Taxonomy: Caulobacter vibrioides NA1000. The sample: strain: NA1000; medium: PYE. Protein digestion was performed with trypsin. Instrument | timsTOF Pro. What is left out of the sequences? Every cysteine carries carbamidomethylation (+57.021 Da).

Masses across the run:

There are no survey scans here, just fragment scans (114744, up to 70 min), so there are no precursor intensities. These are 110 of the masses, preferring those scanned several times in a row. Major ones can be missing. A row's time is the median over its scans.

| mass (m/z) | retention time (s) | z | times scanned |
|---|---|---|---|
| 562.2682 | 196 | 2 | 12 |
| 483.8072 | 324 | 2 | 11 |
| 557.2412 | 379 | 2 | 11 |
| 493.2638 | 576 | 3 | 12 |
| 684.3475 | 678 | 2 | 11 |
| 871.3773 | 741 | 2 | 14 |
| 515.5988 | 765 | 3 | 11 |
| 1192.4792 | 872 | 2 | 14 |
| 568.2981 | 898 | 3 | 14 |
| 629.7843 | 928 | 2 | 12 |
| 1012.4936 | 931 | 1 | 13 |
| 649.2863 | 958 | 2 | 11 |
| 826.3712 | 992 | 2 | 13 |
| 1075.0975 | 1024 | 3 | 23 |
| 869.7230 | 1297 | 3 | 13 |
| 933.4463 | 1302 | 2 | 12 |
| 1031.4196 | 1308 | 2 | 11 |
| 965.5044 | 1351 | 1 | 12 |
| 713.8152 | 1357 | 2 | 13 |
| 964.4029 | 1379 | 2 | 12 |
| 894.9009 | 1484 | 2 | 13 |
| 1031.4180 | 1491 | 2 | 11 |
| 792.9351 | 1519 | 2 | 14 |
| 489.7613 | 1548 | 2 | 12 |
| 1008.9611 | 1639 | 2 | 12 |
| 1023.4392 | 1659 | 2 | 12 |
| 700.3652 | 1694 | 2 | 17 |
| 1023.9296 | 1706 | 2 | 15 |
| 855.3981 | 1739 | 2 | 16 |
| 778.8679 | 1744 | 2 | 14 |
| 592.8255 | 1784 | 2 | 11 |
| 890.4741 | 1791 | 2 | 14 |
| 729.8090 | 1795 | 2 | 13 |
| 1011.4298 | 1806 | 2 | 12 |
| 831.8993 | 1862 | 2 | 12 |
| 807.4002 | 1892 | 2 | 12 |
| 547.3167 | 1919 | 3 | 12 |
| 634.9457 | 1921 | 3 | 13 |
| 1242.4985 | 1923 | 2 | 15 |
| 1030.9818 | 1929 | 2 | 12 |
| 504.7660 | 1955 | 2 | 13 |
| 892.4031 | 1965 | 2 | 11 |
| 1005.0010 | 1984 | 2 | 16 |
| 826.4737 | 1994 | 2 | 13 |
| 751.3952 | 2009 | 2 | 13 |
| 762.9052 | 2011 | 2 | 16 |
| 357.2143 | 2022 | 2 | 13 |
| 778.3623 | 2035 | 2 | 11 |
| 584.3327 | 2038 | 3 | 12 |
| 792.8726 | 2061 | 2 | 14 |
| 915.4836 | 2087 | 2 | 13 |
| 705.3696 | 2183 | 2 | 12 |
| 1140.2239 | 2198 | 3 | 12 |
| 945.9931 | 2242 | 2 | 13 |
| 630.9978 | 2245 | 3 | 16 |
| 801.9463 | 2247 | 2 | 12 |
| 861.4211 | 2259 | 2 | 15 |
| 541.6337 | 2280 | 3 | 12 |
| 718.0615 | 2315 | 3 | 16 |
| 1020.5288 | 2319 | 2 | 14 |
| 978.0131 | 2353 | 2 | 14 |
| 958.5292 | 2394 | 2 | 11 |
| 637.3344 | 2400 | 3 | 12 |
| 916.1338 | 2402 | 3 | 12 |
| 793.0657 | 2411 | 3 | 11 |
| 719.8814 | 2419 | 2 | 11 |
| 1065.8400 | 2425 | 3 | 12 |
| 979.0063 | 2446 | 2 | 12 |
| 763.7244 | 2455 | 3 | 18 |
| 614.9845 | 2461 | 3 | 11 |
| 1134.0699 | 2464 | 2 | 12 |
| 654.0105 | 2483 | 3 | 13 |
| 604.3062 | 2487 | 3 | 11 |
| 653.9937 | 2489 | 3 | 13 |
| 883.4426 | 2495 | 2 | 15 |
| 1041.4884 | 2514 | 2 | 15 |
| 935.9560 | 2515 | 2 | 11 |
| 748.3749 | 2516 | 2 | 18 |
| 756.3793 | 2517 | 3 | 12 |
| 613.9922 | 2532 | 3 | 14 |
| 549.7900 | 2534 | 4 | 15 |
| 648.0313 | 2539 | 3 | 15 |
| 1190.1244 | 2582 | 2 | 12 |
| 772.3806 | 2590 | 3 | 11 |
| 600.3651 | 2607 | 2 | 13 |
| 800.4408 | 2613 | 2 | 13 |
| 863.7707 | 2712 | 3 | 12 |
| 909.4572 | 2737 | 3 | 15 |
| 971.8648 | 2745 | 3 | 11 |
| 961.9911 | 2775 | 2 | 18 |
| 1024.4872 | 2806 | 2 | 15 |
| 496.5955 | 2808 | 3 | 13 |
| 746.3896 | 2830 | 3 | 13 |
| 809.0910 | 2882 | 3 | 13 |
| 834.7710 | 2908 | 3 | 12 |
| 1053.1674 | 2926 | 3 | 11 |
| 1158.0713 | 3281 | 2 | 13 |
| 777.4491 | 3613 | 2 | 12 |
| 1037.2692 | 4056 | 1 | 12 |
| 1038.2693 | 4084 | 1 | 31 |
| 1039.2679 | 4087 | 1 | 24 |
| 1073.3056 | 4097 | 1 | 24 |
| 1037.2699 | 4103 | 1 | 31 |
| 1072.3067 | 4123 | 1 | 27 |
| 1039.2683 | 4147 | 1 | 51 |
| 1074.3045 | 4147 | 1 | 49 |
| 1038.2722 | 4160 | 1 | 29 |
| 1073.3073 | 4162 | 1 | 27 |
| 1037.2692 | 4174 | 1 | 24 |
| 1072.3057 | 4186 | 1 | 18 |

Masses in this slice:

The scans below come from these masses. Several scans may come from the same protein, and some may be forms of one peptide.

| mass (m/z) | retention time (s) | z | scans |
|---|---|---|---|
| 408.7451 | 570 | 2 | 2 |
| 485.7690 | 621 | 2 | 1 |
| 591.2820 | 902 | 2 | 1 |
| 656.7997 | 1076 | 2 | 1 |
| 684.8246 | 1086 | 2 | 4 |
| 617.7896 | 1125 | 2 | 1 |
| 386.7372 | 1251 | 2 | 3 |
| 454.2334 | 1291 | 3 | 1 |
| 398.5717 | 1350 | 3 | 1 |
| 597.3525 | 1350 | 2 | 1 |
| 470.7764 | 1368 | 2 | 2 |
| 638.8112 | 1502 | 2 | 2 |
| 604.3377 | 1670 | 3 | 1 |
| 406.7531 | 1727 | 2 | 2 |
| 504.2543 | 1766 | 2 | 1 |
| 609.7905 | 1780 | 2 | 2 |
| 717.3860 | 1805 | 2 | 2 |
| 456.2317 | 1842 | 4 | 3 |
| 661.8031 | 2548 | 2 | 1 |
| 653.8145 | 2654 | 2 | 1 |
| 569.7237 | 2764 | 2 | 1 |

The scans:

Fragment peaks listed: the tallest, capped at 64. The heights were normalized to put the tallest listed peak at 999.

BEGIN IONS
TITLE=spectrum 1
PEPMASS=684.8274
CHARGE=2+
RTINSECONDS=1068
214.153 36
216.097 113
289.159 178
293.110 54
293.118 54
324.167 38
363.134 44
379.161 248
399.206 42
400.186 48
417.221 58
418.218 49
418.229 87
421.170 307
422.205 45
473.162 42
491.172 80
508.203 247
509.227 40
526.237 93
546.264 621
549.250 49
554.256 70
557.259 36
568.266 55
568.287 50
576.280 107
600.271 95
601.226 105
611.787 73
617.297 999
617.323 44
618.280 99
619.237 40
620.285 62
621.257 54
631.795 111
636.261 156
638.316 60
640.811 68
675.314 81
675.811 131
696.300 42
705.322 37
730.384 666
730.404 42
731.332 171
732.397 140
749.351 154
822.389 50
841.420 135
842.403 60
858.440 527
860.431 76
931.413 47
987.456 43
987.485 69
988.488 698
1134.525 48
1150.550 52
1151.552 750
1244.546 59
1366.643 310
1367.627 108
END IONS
Peptide matches:
* HPMTERAGGDAAR - 0.45
Source protein: Uncharacterized protein (CC_3014, Q9A429), if the peptide is right
Marked peaks:
mz,ion
546.264,y6+
617.297,y7+
1134.525,y11+
600.271,y7-NH3+
675.811,precursor-H2O++

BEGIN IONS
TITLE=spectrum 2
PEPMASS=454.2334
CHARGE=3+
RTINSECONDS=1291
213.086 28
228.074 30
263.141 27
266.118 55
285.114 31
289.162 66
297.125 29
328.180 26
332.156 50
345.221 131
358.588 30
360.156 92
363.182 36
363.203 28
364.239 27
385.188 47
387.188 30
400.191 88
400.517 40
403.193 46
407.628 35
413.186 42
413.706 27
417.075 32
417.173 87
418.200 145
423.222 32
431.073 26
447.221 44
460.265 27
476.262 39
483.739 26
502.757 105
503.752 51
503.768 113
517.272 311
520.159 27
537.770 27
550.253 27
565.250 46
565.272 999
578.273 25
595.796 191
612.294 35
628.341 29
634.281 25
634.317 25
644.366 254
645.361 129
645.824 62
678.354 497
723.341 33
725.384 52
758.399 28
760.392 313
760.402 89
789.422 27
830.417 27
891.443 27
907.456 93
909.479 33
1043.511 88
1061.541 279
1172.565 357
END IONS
Peptide matches:
* AVEGPFDKGDAVR - 0.99
Source protein: Glutamate 5-kinase (proB, B8GYI6)
Marked peaks:
mz,ion
345.221,y3+
517.272,y5+
645.361,y6+
760.392,y7+
907.456,y8+
502.757,y9++
1061.541,y10+
595.796,y11++
628.341,y6-NH3+
1043.511,y10-H2O+
1172.565,y11-H2O+
413.706,b8-H2O++
360.156,PFD internal
417.173,GPFD internal

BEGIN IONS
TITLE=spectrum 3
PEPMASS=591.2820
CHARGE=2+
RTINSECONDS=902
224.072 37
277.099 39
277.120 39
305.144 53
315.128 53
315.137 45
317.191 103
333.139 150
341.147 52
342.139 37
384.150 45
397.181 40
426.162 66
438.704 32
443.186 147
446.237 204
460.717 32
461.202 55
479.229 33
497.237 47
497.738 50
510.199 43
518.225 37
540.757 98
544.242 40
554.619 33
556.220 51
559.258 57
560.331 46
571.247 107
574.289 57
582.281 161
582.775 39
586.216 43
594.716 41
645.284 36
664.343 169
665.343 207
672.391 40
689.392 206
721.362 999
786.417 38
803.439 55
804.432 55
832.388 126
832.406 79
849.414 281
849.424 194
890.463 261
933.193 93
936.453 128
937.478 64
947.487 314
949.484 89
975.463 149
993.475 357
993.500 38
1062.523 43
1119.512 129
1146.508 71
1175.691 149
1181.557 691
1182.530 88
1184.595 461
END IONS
Peptide matches:
* TSGSQGAFEAAR - 0.99
Source protein: Glutamate 5-kinase (proB, B8GYI6)
Marked peaks:
mz,ion
317.191,y3+
446.237,y4+
664.343,y6+
721.362,y7+
849.424,y8+
936.453,y9+
993.475,y10+
497.237,y10++
540.757,y11++
333.139,b4+
461.202,b5+
518.225,b6+
832.388,y8-NH3+
975.463,y10-H2O+
315.128,b4-H2O+
443.186,b5-H2O+
571.247,b7-H2O+
305.144,a4+
582.281,precursor-H2O++
582.775,precursor-NH3++
1181.557,precursor+
277.120,FE internal
497.738,y10++ M+1

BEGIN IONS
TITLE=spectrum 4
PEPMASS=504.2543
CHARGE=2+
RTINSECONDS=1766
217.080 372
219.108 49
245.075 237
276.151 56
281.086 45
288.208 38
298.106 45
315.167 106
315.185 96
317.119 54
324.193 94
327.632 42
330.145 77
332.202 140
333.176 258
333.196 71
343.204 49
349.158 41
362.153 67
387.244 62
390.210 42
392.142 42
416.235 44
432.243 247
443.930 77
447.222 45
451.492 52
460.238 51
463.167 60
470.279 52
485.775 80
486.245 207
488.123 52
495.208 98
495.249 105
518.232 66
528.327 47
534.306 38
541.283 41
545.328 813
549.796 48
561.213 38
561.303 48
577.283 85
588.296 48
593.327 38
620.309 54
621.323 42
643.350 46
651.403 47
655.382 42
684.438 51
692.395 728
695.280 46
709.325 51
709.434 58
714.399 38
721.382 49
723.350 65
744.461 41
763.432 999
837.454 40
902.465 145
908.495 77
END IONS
Peptide matches:
* DEAFLVEGK - 0.99
Source protein: Ribokinase (rbsK, A0A0H3C8D6)
Marked peaks:
mz,ion
333.176,y3+
432.243,y4+
545.328,y5+
692.395,y6+
763.432,y7+
245.075,b2+
315.167,y3-H2O+
298.106,b3-H2O+
217.080,a2+
495.249,precursor-H2O++

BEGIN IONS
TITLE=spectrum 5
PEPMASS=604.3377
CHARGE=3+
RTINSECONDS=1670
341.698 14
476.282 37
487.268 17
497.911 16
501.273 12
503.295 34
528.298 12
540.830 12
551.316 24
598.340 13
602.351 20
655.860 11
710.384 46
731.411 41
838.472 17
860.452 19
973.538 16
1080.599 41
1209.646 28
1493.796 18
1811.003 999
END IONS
Peptide matches:
* LDREPVKLEEVSVAAR - 0.90
Source protein: Ribokinase (rbsK, A0A0H3C8D6)
Marked peaks:
mz,ion
503.295,y5+
602.351,y6+
731.411,y7+
860.452,y8+
973.538,y9+
487.268,y9++
551.316,y10++
528.298,y14+++
710.384,b6+
838.472,b7+
476.282,b8++
1080.599,b9+
1209.646,b10+
598.340,precursor-H2O+++
1811.003,precursor+

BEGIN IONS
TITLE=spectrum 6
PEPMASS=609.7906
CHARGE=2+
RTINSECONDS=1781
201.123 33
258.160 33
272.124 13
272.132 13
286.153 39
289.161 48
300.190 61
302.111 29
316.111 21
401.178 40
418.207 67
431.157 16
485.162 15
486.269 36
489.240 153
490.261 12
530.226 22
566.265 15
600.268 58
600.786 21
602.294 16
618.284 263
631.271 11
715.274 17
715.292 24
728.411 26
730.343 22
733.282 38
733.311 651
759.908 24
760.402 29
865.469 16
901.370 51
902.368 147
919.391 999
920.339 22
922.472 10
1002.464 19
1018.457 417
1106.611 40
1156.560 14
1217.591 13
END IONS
Peptide matches:
* SLVWDEAENR - 0.99
Source protein: Ornithine carbamoyltransferase (argF, Q9A653)
Marked peaks:
mz,ion
289.161,y2+
418.207,y3+
489.240,y4+
618.284,y5+
733.311,y6+
919.391,y7+
1018.457,y8+
566.265,y9++
201.123,b2+
300.190,b3+
486.269,b4+
730.343,b6+
272.132,y2-NH3+
401.178,y3-NH3+
600.268,y5-H2O+
715.292,y6-H2O+
901.370,y7-H2O+
902.368,y7-NH3+
600.786,precursor-H2O++
258.160,VW-CO internal
286.153,VW internal
302.111,WD internal
316.111,DEA internal
431.157,WDE internal
530.226,VWDE internal

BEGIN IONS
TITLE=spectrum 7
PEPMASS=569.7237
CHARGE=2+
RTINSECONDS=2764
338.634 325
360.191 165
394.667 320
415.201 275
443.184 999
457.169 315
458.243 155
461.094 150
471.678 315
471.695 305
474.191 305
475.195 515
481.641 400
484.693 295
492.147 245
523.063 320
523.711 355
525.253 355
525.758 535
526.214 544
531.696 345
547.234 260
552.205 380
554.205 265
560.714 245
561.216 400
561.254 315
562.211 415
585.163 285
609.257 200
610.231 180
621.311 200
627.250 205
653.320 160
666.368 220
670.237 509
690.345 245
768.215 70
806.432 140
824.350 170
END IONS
Peptide matches: no confident match

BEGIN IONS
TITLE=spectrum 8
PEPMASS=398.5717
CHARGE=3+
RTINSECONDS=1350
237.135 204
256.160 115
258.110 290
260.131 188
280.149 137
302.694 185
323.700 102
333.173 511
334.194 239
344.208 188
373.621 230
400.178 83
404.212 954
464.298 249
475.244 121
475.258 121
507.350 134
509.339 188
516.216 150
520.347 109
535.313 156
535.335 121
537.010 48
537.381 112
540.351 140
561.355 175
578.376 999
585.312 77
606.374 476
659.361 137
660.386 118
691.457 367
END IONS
Peptide matches:
* PRPLAAIAAGEK - 0.99
Source protein: Glutamate 5-kinase (proB, B8GYI6)
Marked peaks:
mz,ion
333.173,y3+
404.212,y4+
475.258,y5+
659.361,y7+
464.298,b4+
535.335,b5+
606.374,b6+
237.135,b2-NH3+
334.194,b3-NH3+
578.376,a6+
258.110,AGE internal

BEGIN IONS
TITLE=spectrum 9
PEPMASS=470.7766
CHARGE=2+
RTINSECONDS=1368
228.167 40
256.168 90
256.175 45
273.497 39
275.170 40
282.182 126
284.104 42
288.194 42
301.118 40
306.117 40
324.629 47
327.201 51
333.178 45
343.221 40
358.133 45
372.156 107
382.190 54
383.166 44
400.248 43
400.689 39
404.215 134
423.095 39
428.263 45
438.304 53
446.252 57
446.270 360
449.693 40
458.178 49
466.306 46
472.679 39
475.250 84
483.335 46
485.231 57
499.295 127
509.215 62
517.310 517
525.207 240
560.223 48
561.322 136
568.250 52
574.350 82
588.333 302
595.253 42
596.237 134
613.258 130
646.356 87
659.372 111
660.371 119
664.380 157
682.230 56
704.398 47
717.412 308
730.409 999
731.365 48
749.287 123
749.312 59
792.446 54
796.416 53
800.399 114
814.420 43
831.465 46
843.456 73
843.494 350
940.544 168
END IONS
Against scan 8, this peptide measures about 253.15 Da lighter. Shared peaks include that scan's y3+, y4+, y5+ and y7+. Moved by the same mass: scan 8's b5+ to 282.182 (b3+ here).
Peptide matches:
* PLAAIAAGEK - 0.99
Source protein: Glutamate 5-kinase (proB, B8GYI6)
Marked peaks:
mz,ion
333.178,y3+
404.215,y4+
475.250,y5+
588.333,y6+
659.372,y7+
730.409,y8+
843.494,y9+
282.182,b3+
466.306,b5+
940.544,precursor+
256.168,LAA internal
327.201,AAIA internal

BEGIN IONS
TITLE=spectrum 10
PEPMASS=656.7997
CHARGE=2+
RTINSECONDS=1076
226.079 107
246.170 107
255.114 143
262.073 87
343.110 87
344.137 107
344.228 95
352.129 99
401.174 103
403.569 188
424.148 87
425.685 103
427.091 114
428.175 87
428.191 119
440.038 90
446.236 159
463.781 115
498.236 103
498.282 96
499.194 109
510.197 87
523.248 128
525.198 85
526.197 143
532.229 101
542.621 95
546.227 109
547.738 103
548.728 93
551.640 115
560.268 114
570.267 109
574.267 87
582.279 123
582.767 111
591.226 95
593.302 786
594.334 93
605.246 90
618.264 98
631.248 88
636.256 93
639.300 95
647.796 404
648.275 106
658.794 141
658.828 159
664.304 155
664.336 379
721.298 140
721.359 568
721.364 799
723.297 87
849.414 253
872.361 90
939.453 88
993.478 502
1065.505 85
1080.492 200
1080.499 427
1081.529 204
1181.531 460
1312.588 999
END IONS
Compared with scan 3, this peptide measures about 131.04 Da heavier. Recurring here: that scan's y4+, y6+, y7+, y8+ and y10+.
Peptide matches:
* MTSGSQGAFEAAR - 0.99
Source protein: Glutamate 5-kinase (proB, B8GYI6)
Marked peaks:
mz,ion
446.236,y4+
593.302,y5+
664.336,y6+
721.364,y7+
849.414,y8+
993.478,y10+
1080.499,y11+
582.279,y12-H2O++
582.767,y12-NH3++
631.248,b7-H2O+
647.796,precursor-H2O++
648.275,precursor-NH3++
1312.588,precursor+

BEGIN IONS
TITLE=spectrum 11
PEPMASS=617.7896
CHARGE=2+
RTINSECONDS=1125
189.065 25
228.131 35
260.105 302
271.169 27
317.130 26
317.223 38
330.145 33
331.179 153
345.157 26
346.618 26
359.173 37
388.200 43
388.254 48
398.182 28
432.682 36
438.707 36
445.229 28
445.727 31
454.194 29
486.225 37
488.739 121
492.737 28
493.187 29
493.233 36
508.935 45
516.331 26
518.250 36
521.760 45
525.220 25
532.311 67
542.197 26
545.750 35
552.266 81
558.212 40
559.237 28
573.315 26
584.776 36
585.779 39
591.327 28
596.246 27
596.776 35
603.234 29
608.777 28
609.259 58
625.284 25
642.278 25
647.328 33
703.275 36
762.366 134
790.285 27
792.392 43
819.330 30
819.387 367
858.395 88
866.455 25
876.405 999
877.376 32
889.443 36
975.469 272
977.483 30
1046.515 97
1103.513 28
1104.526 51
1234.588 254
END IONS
Peptide matches:
* MGAVGGDDSGAGLK - 0.99
Source protein: Ribokinase (rbsK, A0A0H3C8D6)
Marked peaks:
mz,ion
317.223,y3+
388.254,y4+
532.311,y6+
647.328,y7+
762.366,y8+
819.387,y9+
876.405,y10+
438.707,y10++
975.469,y11+
1046.515,y12+
1103.513,y13+
552.266,y13++
260.105,b3+
359.173,b4+
703.275,b8+
858.395,y10-H2O+
398.182,b5-H2O+
331.179,a4+
608.777,precursor-H2O++

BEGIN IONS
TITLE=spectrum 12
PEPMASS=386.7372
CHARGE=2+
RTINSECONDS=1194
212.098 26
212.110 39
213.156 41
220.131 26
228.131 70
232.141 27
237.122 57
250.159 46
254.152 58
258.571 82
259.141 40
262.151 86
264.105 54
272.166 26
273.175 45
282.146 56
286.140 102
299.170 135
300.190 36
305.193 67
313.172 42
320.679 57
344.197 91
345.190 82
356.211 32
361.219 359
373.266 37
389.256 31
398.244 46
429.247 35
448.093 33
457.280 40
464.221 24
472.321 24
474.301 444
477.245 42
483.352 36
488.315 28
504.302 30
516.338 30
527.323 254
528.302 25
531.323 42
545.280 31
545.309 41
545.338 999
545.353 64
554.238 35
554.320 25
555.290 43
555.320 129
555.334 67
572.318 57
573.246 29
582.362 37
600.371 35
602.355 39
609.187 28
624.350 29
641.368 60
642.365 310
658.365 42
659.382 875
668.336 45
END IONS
Peptide matches:
* LNALVSR - 0.80
* LNAIVSR - 0.20
Leucine and isoleucine cannot be told apart here.
Source protein: Ribonuclease 3 (rnc, B8H627)
Marked peaks (top candidate):
mz,ion
262.151,y2+
361.219,y3+
474.301,y4+
545.338,y5+
273.175,y5++
659.382,y6+
228.131,b2+
299.170,b3+
457.280,y4-NH3+
527.323,y5-H2O+
641.368,y6-H2O+
282.146,b3-NH3+
300.190,LVS internal

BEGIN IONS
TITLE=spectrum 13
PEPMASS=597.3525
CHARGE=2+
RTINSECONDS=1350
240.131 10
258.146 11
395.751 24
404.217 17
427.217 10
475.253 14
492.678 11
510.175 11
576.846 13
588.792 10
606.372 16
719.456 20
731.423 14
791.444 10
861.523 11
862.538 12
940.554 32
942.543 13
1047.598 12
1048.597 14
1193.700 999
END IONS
The same neutral mass as scan 8, at another charge and at about the same time. The peaks in common include scan 8's b6+, y4+ and y5+.
Peptide matches:
* PRPLAAIAAGEK - 0.90
Source protein: Glutamate 5-kinase (proB, B8GYI6)
Marked peaks:
mz,ion
404.217,y4+
475.253,y5+
940.554,y10+
606.372,b6+
719.456,b7+
395.751,b8++
861.523,b9+
1047.598,b11+
258.146,y2-H2O+
1193.700,precursor+
1048.597,b11+ M+1

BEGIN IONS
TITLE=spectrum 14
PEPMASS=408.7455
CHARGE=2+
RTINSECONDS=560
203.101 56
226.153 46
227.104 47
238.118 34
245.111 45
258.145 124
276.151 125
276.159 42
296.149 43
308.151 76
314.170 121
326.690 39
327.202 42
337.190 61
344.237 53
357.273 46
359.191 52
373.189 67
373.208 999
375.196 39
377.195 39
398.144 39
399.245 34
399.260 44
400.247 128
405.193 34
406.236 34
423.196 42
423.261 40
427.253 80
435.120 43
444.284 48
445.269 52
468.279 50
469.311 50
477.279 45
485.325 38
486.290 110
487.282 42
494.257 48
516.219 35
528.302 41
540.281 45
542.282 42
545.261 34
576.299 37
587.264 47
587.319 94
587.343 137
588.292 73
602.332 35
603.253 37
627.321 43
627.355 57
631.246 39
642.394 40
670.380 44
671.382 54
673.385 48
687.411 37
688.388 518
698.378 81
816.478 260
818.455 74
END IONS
Peptide matches:
* KTTLPEK - 0.99
Source protein: Glutamate 5-kinase (proB, B8GYI6)
Marked peaks:
mz,ion
276.159,y2+
373.208,y3+
486.290,y4+
587.343,y5+
688.388,y6+
444.284,b4+
670.380,b6+
258.145,y2-H2O+
468.279,y4-H2O+
314.170,b3-NH3+
427.253,b4-NH3+
326.690,b6-H2O++
227.104,PE internal

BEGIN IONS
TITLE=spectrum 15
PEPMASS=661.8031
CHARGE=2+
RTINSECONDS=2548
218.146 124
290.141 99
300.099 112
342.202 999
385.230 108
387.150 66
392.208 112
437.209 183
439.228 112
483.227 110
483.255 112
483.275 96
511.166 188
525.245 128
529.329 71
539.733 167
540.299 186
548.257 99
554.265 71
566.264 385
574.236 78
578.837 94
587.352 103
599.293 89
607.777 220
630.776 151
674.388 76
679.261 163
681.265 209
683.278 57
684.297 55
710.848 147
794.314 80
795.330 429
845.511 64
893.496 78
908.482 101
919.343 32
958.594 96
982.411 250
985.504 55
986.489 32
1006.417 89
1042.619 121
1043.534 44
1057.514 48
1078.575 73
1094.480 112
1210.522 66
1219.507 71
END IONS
Peptide matches:
* LDLWNDEFDR - 0.99
Source protein: Ribonuclease 3 (rnc, B8H627)
Marked peaks:
mz,ion
290.141,y2+
437.209,y3+
566.264,y4+
795.330,y6+
1094.480,y8+
342.202,b3+
548.257,y4-H2O+

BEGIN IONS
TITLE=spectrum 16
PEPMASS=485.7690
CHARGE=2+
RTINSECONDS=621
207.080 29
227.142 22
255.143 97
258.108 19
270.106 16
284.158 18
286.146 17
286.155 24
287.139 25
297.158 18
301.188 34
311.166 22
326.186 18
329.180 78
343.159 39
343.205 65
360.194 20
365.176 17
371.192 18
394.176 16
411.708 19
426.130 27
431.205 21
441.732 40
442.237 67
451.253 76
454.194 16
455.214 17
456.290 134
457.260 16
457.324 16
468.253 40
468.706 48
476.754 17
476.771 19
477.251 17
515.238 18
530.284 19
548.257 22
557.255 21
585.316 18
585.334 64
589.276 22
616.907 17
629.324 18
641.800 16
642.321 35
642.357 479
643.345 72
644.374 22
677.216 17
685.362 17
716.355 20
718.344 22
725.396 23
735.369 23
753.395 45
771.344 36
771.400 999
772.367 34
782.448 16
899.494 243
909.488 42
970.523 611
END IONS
Peptide matches:
* AKEGELAPR - 0.99
Source protein: Ribonuclease 3 (rnc, B8H627)
Marked peaks:
mz,ion
343.205,y3+
456.290,y4+
585.334,y5+
642.357,y6+
771.400,y7+
899.494,y8+
329.180,b3+
515.238,b5+
255.143,y2-NH3+
326.186,y3-NH3+
753.395,y7-H2O+
441.732,y8-NH3++
311.166,b3-H2O+
301.188,a3+
476.771,precursor-H2O++
477.251,precursor-NH3++
970.523,precursor+
371.192,GELA internal

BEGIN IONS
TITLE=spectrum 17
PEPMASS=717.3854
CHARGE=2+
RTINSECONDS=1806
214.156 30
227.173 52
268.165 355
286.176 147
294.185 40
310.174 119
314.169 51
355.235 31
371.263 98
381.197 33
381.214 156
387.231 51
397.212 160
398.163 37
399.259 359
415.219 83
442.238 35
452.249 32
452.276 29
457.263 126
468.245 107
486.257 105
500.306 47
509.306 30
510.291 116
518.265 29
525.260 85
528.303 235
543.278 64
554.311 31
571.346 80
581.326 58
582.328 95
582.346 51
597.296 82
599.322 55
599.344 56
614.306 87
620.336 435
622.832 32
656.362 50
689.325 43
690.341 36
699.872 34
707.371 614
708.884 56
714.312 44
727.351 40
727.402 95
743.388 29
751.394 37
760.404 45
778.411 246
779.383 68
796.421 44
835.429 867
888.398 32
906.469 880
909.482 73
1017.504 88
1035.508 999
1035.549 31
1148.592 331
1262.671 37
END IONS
Peptide matches:
* ATLIEAGASPAAAYK - 0.99
Source protein: Glutamate 5-kinase (proB, B8GYI6)
Marked peaks:
mz,ion
310.174,y2+
381.214,y3+
452.249,y4+
620.336,y6+
707.371,y7+
778.411,y8+
835.429,y9+
906.469,y10+
1035.508,y11+
518.265,y11++
1148.592,y12+
286.176,b3+
399.259,b4+
528.303,b5+
599.344,b6+
656.362,b7+
727.402,b8+
690.341,y7-NH3+
760.404,y8-H2O+
381.197,y8-NH3++
1017.504,y11-H2O+
622.832,y13-NH3++
268.165,b3-H2O+
510.291,b5-H2O+
581.326,b6-H2O+
796.421,b9-H2O+
1035.549,b12-H2O+
371.263,a4+
500.306,a5+
571.346,a6+
708.884,precursor-NH3++
227.173,LI internal
314.169,IEA internal
457.263,TLIE internal

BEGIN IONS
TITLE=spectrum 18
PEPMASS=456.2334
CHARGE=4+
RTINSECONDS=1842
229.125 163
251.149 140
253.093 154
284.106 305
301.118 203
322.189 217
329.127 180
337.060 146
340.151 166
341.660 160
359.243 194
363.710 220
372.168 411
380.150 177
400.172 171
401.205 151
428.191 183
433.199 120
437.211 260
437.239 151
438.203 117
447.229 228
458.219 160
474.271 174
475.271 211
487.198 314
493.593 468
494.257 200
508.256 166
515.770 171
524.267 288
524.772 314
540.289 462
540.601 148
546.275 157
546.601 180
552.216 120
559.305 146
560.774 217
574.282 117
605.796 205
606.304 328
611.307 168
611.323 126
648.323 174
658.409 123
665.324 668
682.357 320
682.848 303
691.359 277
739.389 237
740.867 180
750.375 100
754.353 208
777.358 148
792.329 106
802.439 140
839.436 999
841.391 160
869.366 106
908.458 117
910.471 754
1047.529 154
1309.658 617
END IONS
Peptide matches:
* IACPAVYHADLHDLAR - 0.99
Source protein: Ornithine carbamoyltransferase (argF, Q9A653)
Marked peaks:
mz,ion
359.243,y3+
474.271,y4+
611.323,y5+
839.436,y7+
910.471,y8+
1047.529,y9+
524.267,y9++
605.796,y10++
1309.658,y11+
739.389,y13++
546.601,y14+++
606.304,b11++
229.125,y2-NH3+
447.229,y8-NH3++
329.127,ACP internal
372.168,YHA internal
437.211,HADL internal
524.772,y9++ M+1

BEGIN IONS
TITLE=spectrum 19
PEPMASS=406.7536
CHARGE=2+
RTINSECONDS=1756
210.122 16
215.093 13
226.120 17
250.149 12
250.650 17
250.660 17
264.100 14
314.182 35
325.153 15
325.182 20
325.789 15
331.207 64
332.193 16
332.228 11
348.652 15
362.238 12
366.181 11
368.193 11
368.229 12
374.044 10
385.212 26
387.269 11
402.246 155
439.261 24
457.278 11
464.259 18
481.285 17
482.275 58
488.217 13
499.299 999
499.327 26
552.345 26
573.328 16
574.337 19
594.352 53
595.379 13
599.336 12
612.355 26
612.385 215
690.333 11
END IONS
Peptide matches:
* SLLPAGVR - 0.99
Source protein: Glutamate 5-kinase (proB, B8GYI6)
Marked peaks:
mz,ion
331.207,y3+
402.246,y4+
499.299,y5+
250.149,y5++
612.385,y6+
314.182,y3-NH3+
385.212,y4-NH3+
482.275,y5-NH3+
226.120,PAG internal

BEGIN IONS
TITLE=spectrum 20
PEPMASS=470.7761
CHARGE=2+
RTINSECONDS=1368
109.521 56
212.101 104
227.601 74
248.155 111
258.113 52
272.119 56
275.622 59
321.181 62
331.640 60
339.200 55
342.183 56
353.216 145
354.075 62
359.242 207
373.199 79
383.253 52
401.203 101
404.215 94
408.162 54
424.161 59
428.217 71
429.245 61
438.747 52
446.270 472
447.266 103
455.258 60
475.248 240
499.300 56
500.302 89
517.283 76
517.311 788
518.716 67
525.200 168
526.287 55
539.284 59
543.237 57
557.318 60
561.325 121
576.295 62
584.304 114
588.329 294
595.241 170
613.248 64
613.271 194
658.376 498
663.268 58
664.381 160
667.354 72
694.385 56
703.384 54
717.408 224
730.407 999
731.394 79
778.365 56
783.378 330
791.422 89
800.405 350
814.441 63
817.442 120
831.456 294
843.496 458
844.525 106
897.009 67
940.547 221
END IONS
The same precursor as scan 9 and at about the same time. Recurring here: scan 9's y4+, y5+, y6+, y8+ and y9+.
Peptide matches:
* PLAAIAAGEK - 0.98
Source protein: Glutamate 5-kinase (proB, B8GYI6)
Marked peaks:
mz,ion
404.215,y4+
475.248,y5+
588.329,y6+
730.407,y8+
843.496,y9+
353.216,b4+
321.181,y7-H2O++
940.547,precursor+

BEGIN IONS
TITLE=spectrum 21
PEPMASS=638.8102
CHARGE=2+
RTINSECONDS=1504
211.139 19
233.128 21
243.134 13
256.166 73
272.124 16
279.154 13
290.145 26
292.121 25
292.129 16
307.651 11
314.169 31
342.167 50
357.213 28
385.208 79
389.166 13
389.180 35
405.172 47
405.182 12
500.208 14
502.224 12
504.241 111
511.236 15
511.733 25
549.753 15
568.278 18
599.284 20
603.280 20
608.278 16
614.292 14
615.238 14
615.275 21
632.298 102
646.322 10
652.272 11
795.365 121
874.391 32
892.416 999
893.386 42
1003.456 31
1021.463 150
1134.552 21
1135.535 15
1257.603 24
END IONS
Peptide matches:
* AALEPYQVDDR - 0.99
Source protein: Ornithine carbamoyltransferase (argF, Q9A653)
Marked peaks:
mz,ion
290.145,y2+
405.172,y3+
504.241,y4+
632.298,y5+
795.365,y6+
892.416,y7+
1021.463,y8+
511.236,y8++
1134.552,y9+
256.166,b3+
385.208,b4+
614.292,y5-H2O+
615.275,y5-NH3+
307.651,y5-H2O++
389.180,y6-H2O++
874.391,y7-H2O+
1003.456,y8-H2O+
502.224,y8-H2O++
357.213,a4+
243.134,LE internal
292.129,YQ internal
314.169,ALE internal
603.280,PYQVD internal

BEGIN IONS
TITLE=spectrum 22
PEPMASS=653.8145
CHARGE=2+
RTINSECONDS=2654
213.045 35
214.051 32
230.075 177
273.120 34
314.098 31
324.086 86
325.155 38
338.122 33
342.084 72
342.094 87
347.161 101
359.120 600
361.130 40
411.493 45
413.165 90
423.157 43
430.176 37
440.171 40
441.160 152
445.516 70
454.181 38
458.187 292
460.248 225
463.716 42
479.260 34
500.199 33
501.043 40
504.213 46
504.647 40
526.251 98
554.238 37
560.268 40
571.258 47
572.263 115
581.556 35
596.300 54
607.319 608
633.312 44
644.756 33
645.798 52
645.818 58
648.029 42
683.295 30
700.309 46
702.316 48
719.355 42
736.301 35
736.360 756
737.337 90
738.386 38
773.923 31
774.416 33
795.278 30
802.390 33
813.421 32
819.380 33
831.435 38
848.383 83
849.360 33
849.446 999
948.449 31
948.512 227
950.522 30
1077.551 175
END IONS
Peptide matches:
* DNEVLEFIGDR - 0.99
Source protein: Ribonuclease 3 (rnc, B8H627)
Marked peaks:
mz,ion
347.161,y3+
460.248,y4+
607.319,y5+
736.360,y6+
849.446,y7+
948.512,y8+
1077.551,y9+
596.300,y10++
230.075,b2+
359.120,b3+
458.187,b4+
700.309,b6+
273.120,y2-NH3+
831.435,y7-H2O+
342.094,b3-NH3+
440.171,b4-H2O+
441.160,b4-NH3+
554.238,b5-NH3+
683.295,b6-NH3+

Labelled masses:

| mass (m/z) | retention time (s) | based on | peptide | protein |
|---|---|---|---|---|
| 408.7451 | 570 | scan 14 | KTTLPEK | proB |
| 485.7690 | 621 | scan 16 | AKEGELAPR | rnc |
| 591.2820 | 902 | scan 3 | TSGSQGAFEAAR | proB |
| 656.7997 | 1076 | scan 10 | MTSGSQGAFEAAR | proB |
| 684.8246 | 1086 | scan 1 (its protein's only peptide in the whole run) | HPMTERAGGDAAR (only a guess) | Uncharacterized protein (Q9A429), if the peptide is right (rests on one peptide) |
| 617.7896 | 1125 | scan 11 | MGAVGGDDSGAGLK | rbsK |
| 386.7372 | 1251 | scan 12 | LNALVSR (I or L uncertain) | rnc |
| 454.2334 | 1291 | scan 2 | AVEGPFDKGDAVR | proB |
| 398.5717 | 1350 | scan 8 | PRPLAAIAAGEK | proB |
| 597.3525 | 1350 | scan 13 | PRPLAAIAAGEK | proB |
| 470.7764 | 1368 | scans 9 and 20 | PLAAIAAGEK | proB |
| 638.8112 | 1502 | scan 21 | AALEPYQVDDR | argF |
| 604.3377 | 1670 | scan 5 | LDREPVKLEEVSVAAR | rbsK |
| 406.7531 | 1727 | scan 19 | SLLPAGVR | proB |
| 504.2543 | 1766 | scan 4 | DEAFLVEGK | rbsK |
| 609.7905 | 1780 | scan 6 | SLVWDEAENR | argF |
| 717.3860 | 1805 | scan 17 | ATLIEAGASPAAAYK | proB |
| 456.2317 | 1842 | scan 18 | IACPAVYHADLHDLAR | argF |
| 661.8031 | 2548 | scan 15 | LDLWNDEFDR | rnc |
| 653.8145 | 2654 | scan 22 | DNEVLEFIGDR | rnc |
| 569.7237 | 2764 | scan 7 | unknown | - |

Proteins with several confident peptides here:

- Scans 2, 3, 8, 9, 10, 13, 14, 17, 19 and 20: 8 peptides of Glutamate 5-kinase (proB, B8GYI6). These scans cover residues 1-13, 75-81, 250-276 and 304-324 of its 377 residues.
- Scans 4, 5 and 11: 3 peptides of Ribokinase (rbsK, A0A0H3C8D6). These scans cover residues 57-70, 191-206 and 231-239 of its 303 residues.
- Scans 6, 18 and 21: 3 peptides of Ornithine carbamoyltransferase (argF, Q9A653). These scans cover residues 186-201, 243-253 and 286-295 of its 311 residues.
- Scans 12, 15, 16 and 22: 4 peptides of Ribonuclease 3 (rnc, B8H627). These scans cover residues 43-53, 70-85 and 144-153 of its 231 residues.